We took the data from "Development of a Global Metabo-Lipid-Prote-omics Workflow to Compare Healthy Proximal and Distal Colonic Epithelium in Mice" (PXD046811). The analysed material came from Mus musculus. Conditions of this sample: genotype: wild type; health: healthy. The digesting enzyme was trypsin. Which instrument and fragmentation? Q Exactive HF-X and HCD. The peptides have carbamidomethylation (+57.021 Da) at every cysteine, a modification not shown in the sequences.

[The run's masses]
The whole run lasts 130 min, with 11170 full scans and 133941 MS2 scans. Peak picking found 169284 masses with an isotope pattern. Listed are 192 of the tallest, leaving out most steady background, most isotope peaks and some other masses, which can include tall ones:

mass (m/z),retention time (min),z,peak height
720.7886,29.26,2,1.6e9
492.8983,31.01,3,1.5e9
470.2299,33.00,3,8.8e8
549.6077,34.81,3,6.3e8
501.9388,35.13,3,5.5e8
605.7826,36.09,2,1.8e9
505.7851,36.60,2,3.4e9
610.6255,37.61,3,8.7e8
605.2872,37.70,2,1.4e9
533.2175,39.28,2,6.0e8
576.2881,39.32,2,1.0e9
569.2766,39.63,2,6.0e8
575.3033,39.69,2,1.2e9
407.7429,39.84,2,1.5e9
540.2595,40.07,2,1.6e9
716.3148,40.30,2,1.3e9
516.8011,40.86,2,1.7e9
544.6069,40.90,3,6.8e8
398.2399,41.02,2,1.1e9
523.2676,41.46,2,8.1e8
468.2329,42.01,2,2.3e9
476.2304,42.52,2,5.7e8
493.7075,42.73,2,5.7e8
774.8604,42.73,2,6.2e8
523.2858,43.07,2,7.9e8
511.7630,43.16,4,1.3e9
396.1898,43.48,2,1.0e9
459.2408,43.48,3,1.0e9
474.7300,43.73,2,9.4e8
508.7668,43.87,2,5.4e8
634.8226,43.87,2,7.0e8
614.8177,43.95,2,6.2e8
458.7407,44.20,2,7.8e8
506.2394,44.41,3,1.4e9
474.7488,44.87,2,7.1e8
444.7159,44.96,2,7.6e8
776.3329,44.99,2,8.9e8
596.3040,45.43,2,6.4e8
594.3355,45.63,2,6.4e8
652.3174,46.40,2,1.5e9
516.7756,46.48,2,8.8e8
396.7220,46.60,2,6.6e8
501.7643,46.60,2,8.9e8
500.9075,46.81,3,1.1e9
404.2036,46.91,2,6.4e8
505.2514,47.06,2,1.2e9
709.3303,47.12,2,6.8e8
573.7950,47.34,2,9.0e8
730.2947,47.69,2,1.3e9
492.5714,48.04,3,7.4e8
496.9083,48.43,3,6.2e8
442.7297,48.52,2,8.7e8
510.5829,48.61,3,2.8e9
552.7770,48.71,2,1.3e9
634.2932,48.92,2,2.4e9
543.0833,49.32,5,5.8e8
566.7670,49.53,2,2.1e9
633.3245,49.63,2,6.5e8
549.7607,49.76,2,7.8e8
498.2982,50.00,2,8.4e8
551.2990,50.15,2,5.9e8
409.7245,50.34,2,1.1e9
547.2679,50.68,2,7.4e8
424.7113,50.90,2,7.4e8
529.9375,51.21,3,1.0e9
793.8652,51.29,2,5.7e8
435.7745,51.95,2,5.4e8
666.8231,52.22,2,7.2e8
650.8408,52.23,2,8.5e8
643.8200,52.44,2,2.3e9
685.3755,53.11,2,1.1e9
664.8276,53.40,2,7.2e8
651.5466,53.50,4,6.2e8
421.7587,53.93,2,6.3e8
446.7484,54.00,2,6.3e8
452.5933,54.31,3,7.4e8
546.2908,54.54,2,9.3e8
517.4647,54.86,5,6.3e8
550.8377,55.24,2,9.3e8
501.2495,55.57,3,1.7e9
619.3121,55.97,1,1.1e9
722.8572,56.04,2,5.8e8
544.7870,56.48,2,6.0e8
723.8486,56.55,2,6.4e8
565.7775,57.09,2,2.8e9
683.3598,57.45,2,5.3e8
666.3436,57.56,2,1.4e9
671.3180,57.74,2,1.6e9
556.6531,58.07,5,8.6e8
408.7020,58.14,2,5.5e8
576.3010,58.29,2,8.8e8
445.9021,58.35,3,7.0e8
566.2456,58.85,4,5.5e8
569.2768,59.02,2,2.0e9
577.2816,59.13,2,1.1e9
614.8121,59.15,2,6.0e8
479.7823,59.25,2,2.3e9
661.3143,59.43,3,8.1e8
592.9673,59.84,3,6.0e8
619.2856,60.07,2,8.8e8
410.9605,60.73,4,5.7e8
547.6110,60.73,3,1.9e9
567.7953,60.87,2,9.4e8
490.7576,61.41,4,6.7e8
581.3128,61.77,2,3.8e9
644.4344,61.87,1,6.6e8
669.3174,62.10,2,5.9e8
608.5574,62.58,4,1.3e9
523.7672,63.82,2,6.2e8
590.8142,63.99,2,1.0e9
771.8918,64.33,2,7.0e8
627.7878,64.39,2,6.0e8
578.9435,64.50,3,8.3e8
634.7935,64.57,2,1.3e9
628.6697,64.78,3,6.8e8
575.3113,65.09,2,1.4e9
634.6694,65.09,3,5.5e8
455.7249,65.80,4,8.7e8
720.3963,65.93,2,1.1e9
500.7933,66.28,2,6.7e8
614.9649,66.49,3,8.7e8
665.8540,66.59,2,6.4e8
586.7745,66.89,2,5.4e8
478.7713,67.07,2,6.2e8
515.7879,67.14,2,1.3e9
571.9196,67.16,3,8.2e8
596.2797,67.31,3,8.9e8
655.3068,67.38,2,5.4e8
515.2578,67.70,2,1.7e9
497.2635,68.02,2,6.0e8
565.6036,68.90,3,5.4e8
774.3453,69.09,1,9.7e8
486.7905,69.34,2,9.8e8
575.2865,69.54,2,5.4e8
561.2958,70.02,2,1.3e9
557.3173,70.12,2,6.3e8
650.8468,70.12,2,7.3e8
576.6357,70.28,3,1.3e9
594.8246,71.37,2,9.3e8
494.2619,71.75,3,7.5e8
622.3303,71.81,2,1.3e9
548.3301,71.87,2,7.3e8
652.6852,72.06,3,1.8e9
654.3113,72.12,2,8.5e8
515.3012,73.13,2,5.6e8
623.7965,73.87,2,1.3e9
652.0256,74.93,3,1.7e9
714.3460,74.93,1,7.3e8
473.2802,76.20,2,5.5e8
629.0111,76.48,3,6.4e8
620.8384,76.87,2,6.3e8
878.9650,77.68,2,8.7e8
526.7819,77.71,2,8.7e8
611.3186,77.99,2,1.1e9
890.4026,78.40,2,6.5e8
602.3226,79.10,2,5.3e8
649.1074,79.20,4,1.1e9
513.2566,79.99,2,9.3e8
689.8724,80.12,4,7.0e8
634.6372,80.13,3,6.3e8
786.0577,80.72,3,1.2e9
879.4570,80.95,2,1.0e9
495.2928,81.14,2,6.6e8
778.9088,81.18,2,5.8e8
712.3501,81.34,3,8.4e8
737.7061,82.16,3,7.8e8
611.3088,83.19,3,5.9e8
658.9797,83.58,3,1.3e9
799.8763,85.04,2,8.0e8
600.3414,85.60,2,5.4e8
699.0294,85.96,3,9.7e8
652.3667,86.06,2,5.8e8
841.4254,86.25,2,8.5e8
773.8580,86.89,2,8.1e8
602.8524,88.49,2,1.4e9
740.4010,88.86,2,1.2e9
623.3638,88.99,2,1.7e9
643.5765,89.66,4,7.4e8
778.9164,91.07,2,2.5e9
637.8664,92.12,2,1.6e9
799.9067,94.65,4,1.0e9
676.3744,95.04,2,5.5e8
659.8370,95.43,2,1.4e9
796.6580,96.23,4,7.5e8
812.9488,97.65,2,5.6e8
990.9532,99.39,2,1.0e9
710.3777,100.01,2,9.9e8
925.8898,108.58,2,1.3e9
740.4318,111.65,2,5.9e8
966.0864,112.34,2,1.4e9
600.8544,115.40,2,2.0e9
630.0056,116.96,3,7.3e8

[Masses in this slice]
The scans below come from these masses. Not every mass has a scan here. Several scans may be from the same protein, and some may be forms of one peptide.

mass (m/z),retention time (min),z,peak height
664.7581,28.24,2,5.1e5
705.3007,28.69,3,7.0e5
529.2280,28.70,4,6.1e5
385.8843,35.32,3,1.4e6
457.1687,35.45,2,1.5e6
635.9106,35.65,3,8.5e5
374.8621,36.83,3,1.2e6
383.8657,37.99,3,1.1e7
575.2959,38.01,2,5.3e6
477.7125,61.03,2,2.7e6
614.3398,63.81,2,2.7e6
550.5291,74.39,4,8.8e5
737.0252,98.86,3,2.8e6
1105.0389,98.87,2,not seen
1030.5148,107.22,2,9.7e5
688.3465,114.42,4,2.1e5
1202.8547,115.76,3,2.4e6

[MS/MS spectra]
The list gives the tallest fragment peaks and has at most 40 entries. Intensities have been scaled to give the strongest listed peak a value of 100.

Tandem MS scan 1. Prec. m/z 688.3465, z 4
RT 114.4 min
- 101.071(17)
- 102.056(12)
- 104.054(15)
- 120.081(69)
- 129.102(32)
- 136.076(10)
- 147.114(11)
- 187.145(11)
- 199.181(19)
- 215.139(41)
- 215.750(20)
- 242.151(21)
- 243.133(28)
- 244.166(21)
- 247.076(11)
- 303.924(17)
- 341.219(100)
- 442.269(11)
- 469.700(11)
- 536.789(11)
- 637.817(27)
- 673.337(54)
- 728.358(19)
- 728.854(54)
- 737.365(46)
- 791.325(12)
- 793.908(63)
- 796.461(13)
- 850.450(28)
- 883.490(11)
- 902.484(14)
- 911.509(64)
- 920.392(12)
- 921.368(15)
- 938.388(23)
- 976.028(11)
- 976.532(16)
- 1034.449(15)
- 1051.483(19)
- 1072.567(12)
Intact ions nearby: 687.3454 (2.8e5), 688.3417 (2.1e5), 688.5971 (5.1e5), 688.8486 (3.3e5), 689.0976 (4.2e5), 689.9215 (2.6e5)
Assignments: 341.22 y3, 120.08 immonium F, 793.91 y14(2+), 673.34 y12(2+), 728.85 y13-NH3(2+), 737.37 y13(2+), 215.14 TI internal, 129.10 y1-H2O, 243.13 IE internal, 850.45 y15(2+), 637.82 y11(2+), 938.39 b8, 242.15 LQ internal, 244.17 y2, 728.36 y13-H2O(2+), 1051.48 b9, 101.07 immonium Q, 104.05 immonium M, 921.37 b8-NH3, 1034.45 b9-NH3, 1072.57 y9, 102.06 immonium E, 791.33 b7, 920.39 b8-H2O, 536.79 y9(2+), 442.27 y4, 147.11 y1, 187.15 TI-CO internal, 247.08 b2
Sequence: MDNSTIEFLLLQASDGIHHWTPPK
Confidence: 0.99

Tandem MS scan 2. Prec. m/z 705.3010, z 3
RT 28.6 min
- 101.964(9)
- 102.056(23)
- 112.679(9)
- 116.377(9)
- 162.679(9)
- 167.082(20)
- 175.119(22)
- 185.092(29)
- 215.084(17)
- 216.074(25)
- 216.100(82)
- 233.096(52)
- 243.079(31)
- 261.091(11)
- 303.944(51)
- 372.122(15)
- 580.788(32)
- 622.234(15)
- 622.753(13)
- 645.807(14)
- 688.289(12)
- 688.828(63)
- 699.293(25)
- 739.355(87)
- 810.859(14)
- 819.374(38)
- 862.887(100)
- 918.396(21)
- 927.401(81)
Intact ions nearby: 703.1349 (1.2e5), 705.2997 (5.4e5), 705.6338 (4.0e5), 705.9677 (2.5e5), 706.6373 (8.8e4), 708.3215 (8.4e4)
Assignments: 862.89 y16(2+), 739.36 y14(2+), 216.10 SGA internal, 927.40 y17(2+), 688.83 y13(2+), 233.10 a2, 819.37 y15(2+), 580.79 y11(2+), 243.08 b2-H2O, 699.29 precursor-H2O(3+), 102.06 a1, 175.12 y1, 918.40 y17-H2O(2+), 372.12 b3-H2O, 810.86 y15-NH3(2+), 261.09 b2
Sequence: EMESCTSEAERDGSGANKR
Confidence: 0.90

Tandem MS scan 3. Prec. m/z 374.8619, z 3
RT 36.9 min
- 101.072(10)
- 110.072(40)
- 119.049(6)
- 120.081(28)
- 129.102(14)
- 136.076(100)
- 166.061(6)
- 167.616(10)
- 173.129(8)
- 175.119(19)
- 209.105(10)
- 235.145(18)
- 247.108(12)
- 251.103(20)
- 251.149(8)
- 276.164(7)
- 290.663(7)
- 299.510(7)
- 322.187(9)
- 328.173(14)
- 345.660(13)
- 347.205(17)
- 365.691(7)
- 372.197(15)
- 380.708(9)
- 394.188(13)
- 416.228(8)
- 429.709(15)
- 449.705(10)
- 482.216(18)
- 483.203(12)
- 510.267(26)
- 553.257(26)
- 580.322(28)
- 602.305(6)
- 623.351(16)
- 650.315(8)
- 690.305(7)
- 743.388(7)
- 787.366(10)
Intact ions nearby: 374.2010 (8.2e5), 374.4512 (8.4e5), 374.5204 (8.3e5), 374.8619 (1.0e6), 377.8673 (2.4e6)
Assignments: 136.08 immonium Y, 110.07 immonium H, 510.27 y4, 175.12 y1, 482.22 b4-H2O, 347.21 y3, 623.35 y5, 372.20 y6-NH3(2+), 483.20 b4-NH3, 209.11 AH internal, 101.07 a1, 322.19 AHI internal, 380.71 y6(2+), 251.15 HI internal, 416.23 y7(2+), 743.39 y6-NH3, 276.16 y2
Sequence: QYAHIYATR
Confidence: 0.99

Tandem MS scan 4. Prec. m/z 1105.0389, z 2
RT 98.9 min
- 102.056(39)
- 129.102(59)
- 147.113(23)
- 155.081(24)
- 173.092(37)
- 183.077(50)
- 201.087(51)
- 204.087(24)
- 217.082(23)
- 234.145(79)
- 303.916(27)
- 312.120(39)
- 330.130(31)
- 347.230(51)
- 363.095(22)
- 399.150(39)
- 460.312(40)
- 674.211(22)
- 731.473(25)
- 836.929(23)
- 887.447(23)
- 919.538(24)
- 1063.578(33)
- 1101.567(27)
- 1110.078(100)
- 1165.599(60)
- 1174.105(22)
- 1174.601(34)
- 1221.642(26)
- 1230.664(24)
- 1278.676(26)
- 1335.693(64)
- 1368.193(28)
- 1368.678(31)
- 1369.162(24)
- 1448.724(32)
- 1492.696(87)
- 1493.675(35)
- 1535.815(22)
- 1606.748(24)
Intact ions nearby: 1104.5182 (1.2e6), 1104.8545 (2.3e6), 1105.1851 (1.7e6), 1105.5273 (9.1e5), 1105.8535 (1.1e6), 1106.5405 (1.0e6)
Assignments: 102.06 immonium E
Sequence: TIKYWTAANSWGPWWGER
Confidence: 0.60
Runners-up: M[Oxidation]PEKLQCESCKVNIELSK (confidence 0.10)
The evidence is split between these peptides.
Likely interfering peptide: EAESCDCLQGFQLTHSLGGGTGSGMGTLLISK, charge 3, m/z 1104.52; its peaks: 147.11 y1, 201.09 b2, 234.15 y2, 330.13 b3, 347.23 y3, 460.31 y4, 1063.58 y11, 1278.68 y14, 1335.69 y15, 1535.82 y17

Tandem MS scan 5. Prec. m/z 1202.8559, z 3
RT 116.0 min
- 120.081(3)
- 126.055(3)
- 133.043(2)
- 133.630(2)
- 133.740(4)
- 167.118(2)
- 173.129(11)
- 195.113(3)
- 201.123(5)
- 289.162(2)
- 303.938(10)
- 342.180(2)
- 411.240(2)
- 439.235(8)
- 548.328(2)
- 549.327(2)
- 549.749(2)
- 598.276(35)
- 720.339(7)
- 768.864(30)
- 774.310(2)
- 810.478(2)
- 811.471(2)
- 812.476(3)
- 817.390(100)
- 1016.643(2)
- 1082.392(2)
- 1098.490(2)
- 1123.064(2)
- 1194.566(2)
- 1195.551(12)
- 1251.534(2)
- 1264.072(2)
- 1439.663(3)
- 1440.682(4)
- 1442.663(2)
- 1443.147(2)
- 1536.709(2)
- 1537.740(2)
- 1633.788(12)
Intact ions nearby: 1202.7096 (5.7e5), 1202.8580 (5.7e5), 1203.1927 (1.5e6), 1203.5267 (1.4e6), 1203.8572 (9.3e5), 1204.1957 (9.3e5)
Assignments: 817.39 y15(2+), 598.28 y11(2+), 768.86 y14(2+), 1633.79 y15, 1195.55 y11, 173.13 a2, 439.24 PPPF internal, 720.34 y13(2+), 201.12 b2, 1439.66 y13, 120.08 immonium F, 195.11 PP internal, 1536.71 y14, 133.04 immonium C(cam), 289.16 y3, 774.31 y7, 1442.66 y25(2+), 1098.49 y10, 167.12 PP-CO internal, 1082.39 b9, 549.75 y10(2+), 342.18 PPF internal
Sequence: TVSDCCPDFWDFCLGIPPPFPPVQGCMHGGR
Confidence: 0.90

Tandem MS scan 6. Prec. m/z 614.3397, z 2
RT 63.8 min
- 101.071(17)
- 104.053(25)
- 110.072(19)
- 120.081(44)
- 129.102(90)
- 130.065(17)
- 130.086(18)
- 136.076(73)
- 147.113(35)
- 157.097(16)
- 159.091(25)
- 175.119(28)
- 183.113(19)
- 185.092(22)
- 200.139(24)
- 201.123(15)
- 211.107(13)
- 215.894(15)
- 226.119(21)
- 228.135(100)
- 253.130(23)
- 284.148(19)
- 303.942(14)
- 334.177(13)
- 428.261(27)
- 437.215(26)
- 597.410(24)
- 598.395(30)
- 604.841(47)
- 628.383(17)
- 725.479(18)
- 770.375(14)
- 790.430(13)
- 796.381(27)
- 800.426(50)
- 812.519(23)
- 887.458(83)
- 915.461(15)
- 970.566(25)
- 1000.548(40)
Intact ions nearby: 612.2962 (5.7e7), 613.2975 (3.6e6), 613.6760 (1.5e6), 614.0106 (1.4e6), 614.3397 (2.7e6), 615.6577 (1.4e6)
Assignments: 228.14 b2, 887.46 y9, 800.43 b8, 1000.55 y10, 175.12 y1, 428.26 y4, 200.14 a2, 628.38 y6, 211.11 b2-NH3
Sequence: LNLSGDTVGPVR
Confidence: 0.90

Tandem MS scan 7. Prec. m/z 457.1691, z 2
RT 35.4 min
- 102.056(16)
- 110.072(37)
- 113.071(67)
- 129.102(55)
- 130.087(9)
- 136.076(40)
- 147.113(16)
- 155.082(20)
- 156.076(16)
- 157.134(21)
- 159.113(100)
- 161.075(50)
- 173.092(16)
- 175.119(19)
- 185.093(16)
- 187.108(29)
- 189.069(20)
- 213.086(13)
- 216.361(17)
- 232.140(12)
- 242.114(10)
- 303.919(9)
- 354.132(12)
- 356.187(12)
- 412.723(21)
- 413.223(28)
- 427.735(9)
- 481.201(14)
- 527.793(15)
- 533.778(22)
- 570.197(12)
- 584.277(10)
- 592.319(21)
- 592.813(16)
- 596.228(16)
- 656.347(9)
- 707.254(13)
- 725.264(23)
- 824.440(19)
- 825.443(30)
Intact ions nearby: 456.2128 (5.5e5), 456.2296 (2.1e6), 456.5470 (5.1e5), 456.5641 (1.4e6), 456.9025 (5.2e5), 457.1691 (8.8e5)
Assignments: 161.08 a2, 110.07 immonium H, 725.26 y6, 189.07 b2, 156.08 y1, 102.06 immonium E, 596.23 y5, 481.20 y4, 707.25 y6-H2O, 354.13 y6-H2O(2+)
Sequence: GMEDMGHH
Confidence: 0.98

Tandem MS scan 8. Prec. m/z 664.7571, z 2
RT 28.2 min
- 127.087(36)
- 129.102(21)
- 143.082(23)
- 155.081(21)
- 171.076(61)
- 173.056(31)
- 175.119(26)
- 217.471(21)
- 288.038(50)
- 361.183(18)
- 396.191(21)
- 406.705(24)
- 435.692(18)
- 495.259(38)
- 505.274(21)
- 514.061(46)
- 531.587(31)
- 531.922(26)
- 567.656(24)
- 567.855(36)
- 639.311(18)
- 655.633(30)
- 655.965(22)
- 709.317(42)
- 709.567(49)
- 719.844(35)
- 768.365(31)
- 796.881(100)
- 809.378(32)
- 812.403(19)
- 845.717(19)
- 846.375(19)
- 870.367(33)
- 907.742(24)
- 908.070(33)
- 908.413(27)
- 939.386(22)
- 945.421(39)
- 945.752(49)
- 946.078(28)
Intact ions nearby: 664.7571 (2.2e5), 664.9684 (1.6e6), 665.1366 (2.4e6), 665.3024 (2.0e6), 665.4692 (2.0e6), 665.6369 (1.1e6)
Assignments: 175.12 y1, 939.39 y8
Sequence: EMESCTSEAER
Confidence: 0.60

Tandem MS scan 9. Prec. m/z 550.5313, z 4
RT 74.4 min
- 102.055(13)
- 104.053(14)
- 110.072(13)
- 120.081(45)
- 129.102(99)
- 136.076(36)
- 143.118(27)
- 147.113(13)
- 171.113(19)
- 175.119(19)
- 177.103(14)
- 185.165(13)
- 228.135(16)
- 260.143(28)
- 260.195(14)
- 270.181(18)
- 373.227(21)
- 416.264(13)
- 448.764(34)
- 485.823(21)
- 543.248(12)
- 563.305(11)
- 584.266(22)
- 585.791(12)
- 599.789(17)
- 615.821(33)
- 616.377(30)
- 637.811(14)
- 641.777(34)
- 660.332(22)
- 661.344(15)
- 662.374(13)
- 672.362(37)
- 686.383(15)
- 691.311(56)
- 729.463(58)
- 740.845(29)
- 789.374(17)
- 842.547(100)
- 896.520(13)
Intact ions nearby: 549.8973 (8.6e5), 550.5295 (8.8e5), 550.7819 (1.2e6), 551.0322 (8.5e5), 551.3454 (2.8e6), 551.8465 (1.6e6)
Assignments: 136.08 immonium Y, 660.33 y5, 175.12 y1, 789.37 y6, 599.79 b10(2+), 416.26 y3, 102.06 immonium E, 110.07 immonium H, 543.25 b9(2+)
Sequence: SKYIHPDDELVLEDELQR
Confidence: 0.90
Likely interfering peptide: MKLLTVQLR, charge 2, m/z 551.34; its peaks: 260.14 b2, 373.23 b3, 616.38 y5, 729.46 y6, 842.55 y7

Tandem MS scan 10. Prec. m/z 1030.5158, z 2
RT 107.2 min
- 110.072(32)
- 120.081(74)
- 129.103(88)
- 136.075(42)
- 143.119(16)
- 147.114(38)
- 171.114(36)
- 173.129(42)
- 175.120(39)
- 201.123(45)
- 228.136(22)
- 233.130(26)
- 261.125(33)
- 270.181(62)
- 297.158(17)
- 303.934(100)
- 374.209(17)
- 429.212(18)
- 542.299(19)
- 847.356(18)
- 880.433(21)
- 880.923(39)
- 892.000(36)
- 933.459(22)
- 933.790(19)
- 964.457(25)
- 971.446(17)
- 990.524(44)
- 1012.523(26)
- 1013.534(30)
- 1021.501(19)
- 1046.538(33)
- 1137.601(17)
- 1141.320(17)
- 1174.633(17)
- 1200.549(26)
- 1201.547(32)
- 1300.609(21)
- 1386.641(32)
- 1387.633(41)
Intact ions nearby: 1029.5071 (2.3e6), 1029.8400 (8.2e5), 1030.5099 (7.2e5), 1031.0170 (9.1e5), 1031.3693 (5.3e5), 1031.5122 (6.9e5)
Assignments: -
Sequence: unknown

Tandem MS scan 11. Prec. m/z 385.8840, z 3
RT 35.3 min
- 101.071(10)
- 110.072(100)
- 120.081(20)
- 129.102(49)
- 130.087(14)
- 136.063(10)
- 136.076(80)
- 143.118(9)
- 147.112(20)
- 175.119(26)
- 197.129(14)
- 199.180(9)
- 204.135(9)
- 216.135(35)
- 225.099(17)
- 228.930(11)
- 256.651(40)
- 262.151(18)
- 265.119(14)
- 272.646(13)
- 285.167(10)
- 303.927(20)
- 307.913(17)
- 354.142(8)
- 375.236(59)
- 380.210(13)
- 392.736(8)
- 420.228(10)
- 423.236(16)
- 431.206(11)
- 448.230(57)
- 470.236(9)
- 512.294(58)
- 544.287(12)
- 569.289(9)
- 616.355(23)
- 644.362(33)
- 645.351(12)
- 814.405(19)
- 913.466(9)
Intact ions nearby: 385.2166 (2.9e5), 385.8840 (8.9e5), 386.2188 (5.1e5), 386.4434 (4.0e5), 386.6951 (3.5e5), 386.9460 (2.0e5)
Assignments: 110.07 immonium H, 136.08 immonium Y, 375.24 y3, 512.29 y4, 448.23 b3, 256.65 y4(2+), 175.12 y1, 262.15 y2, 197.13 PV internal, 380.21 precursor-NH3(3+), 431.21 b3-NH3, 285.17 b2, 101.07 a1
Sequence: QRYPVHLSR
Confidence: 0.99

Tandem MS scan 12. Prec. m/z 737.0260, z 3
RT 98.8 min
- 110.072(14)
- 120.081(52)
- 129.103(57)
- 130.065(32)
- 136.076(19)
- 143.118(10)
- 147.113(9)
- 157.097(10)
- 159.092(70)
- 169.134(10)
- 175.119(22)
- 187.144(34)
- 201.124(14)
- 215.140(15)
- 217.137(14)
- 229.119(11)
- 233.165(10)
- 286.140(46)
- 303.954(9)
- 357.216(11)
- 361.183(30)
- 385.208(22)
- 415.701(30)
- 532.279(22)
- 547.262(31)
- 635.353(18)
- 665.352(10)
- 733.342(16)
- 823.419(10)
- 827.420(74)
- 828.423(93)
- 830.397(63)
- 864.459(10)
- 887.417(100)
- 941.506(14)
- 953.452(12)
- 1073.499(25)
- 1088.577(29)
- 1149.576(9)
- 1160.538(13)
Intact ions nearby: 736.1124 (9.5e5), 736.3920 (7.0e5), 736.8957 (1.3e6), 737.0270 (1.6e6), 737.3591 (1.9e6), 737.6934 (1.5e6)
Assignments: 887.42 y7, 159.09 immonium W, 830.40 y6, 187.14 a2, 547.26 y4, 415.70 y6(2+), 361.18 y3, 1073.50 y8, 175.12 y1, 136.08 immonium Y, 733.34 y5, 215.14 b2, 1160.54 y9, 953.45 b16(2+), 864.46 b7
Sequence: TIKYWTAANSWGPWWGER
Confidence: 0.99
Likely interfering peptide: DLGVFIPAPMAQGR, charge 2, m/z 736.39; its peaks: 229.12 b2, 286.14 b3, 385.21 b4, 532.28 b5, 827.42 y8

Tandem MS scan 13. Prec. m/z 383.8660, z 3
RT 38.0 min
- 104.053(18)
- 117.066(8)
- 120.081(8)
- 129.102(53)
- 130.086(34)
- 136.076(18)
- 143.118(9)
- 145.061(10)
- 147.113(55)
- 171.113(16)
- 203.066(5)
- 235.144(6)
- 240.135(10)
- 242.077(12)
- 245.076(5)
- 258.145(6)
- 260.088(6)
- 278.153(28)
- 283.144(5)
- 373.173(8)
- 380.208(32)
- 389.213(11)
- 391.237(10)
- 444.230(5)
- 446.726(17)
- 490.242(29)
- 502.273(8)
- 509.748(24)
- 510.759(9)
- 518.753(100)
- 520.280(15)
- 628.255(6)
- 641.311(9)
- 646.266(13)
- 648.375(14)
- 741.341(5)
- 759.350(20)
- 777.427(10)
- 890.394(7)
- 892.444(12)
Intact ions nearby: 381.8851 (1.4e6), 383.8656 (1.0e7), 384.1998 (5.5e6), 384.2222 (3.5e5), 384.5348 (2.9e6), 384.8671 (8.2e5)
Assignments: 518.75 y9(2+), 147.11 y1, 129.10 y1-H2O, 130.09 y1-NH3, 380.21 y6-H2O(2+), 490.24 y8(2+), 278.15 y2, 509.75 y9-H2O(2+), 759.35 b7, 104.05 immonium M, 446.73 y7(2+), 171.11 b2, 520.28 y4, 648.38 y5, 242.08 GSD-H2O internal, 892.44 y7, 389.21 y6(2+), 145.06 GS internal, 391.24 y3, 240.14 b3-H2O, 143.12 a2, 373.17 b4, 117.07 GS-CO internal, 502.27 y4-H2O, 258.15 b3, 260.09 GSD internal, 741.34 b7-H2O, 203.07 SD internal, 245.08 DE internal
Sequence: LGSDEKEIMK
Confidence: 0.99

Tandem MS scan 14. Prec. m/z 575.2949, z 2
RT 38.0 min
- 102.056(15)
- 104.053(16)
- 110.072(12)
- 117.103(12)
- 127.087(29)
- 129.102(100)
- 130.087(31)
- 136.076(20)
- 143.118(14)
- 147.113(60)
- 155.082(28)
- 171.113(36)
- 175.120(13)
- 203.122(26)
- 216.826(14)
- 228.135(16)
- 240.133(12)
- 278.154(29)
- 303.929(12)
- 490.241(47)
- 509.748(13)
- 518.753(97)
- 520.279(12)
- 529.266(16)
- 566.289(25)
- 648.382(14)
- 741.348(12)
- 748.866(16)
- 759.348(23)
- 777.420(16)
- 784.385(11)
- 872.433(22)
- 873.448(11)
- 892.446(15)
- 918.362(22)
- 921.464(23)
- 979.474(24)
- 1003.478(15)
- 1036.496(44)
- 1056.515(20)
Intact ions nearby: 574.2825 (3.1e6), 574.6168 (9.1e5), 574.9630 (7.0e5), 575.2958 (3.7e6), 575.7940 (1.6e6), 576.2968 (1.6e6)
Same neutral mass as scan 13, in a different charge state and at about the same time. Recurring here: scan 13's b7, y1, y2, y4, y5, y7, y8(2+) and y9(2+).
Assignments: 129.10 y1-H2O, 518.75 y9(2+), 147.11 y1, 490.24 y8(2+), 1036.50 y9, 171.11 b2, 130.09 y1-NH3, 278.15 y2, 566.29 precursor-H2O(2+), 979.47 y8, 759.35 b7, 872.43 b8, 777.42 y6, 104.05 immonium M, 892.45 y7, 102.06 immonium E, 1003.48 b9, 648.38 y5, 143.12 a2, 509.75 y9-H2O(2+), 240.13 b3-H2O, 520.28 y4, 741.35 b7-H2O
Sequence: LGSDEKEIMK
Confidence: 0.99

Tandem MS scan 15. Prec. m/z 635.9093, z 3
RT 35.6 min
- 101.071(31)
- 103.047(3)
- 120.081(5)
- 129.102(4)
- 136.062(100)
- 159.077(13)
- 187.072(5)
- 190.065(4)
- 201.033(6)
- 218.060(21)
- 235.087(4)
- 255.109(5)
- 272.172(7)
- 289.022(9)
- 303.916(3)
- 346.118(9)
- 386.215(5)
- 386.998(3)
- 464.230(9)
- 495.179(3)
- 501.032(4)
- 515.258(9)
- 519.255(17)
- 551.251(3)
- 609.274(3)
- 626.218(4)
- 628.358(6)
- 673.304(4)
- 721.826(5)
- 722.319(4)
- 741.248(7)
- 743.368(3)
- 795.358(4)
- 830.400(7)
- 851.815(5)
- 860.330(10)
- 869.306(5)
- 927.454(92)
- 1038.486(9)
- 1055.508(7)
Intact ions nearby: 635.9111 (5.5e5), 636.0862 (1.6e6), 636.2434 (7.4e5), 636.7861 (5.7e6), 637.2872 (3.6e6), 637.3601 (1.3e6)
Assignments: 101.07 immonium Q, 159.08 a2, 860.33 y13(2+), 741.25 y5, 187.07 b2, 851.82 y13-NH3(2+), 869.31 y6, 626.22 y4, 495.18 y3
Sequence: DAGGRYCQEQDMCCR
Confidence: 0.90
Likely interfering peptide: GCQPSDIENPR, charge 2, m/z 636.78; its peaks: 218.06 b2, 272.17 y2, 346.12 b3, 386.22 y3, 515.26 y4, 743.37 y6, 830.40 y7, 927.45 y8, 1055.51 y9

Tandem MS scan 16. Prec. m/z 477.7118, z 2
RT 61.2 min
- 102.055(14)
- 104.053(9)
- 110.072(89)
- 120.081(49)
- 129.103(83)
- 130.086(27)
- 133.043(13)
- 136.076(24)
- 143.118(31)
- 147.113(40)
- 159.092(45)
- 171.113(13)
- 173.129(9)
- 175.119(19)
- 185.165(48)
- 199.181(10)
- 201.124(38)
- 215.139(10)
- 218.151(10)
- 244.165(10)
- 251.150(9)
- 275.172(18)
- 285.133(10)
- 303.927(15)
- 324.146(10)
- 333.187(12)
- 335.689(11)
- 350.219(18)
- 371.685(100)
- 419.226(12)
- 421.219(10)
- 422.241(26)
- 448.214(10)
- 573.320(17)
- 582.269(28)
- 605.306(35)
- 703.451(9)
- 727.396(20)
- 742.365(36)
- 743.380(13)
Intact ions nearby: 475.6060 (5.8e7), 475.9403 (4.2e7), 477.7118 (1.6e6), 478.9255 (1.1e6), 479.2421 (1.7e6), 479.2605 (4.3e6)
Assignments: 129.10 y1-H2O, 120.08 immonium F, 159.09 immonium W, 147.11 y1, 201.12 y2-NH3, 582.27 y5, 130.09 y1-NH3, 422.24 y4, 275.17 y3, 102.06 a1, 133.04 immonium C(cam), 218.15 y2
Sequence: EGWCFGAK
Confidence: 0.99

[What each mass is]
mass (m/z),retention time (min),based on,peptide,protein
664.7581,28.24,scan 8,EMESCTSEAER (uncertain),"Prodh, if the peptide is right"
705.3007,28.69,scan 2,EMESCTSEAERDGSGANKR,Prodh
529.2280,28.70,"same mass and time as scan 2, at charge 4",EMESCTSEAERDGSGANKR,Prodh
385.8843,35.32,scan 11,QRYPVHLSR,Dctpp1
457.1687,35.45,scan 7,GMEDMGHH,Tinagl1
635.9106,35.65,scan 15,DAGGRYCQEQDMCCR,Tinagl1
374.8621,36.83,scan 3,QYAHIYATR,Pold2
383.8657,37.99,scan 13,LGSDEKEIMK,Tinagl1
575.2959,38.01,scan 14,LGSDEKEIMK,Tinagl1
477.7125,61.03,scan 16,EGWCFGAK,Prodh
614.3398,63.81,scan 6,LNLSGDTVGPVR,Fbxl8
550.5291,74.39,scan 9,SKYIHPDDELVLEDELQR,Pold2
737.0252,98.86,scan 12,TIKYWTAANSWGPWWGER,Tinagl1
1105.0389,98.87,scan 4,TIKYWTAANSWGPWWGER (uncertain),"Tinagl1, if the peptide is right"
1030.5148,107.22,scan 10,not assigned,-
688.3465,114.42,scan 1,MDNSTIEFLLLQASDGIHHWTPPK,Nudt2
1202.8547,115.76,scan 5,TVSDCCPDFWDFCLGIPPPFPPVQGCMHGGR,Tinagl1

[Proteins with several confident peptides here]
- Scans 2 and 16: 2 peptides of Proline dehydrogenase 1, mitochondrial (Prodh, Q9WU79). These scans cover residues 158-176 and 432-439 of its 599 residues. Scan 8 may belong here too.
- Scans 3 and 9: 2 peptides of DNA polymerase delta subunit 2 (Pold2, O35654). These scans cover residues 49-57 and 124-141 of its 469 residues.
- Scans 5, 7, 12, 13, 14 and 15: 5 peptides of Tubulointerstitial nephritis antigen-like (Tinagl1, Q99JR5). These scans cover residues 41-55, 79-109, 345-354, 416-433 and 459-466 of its 466 residues. Scan 4 may belong here too.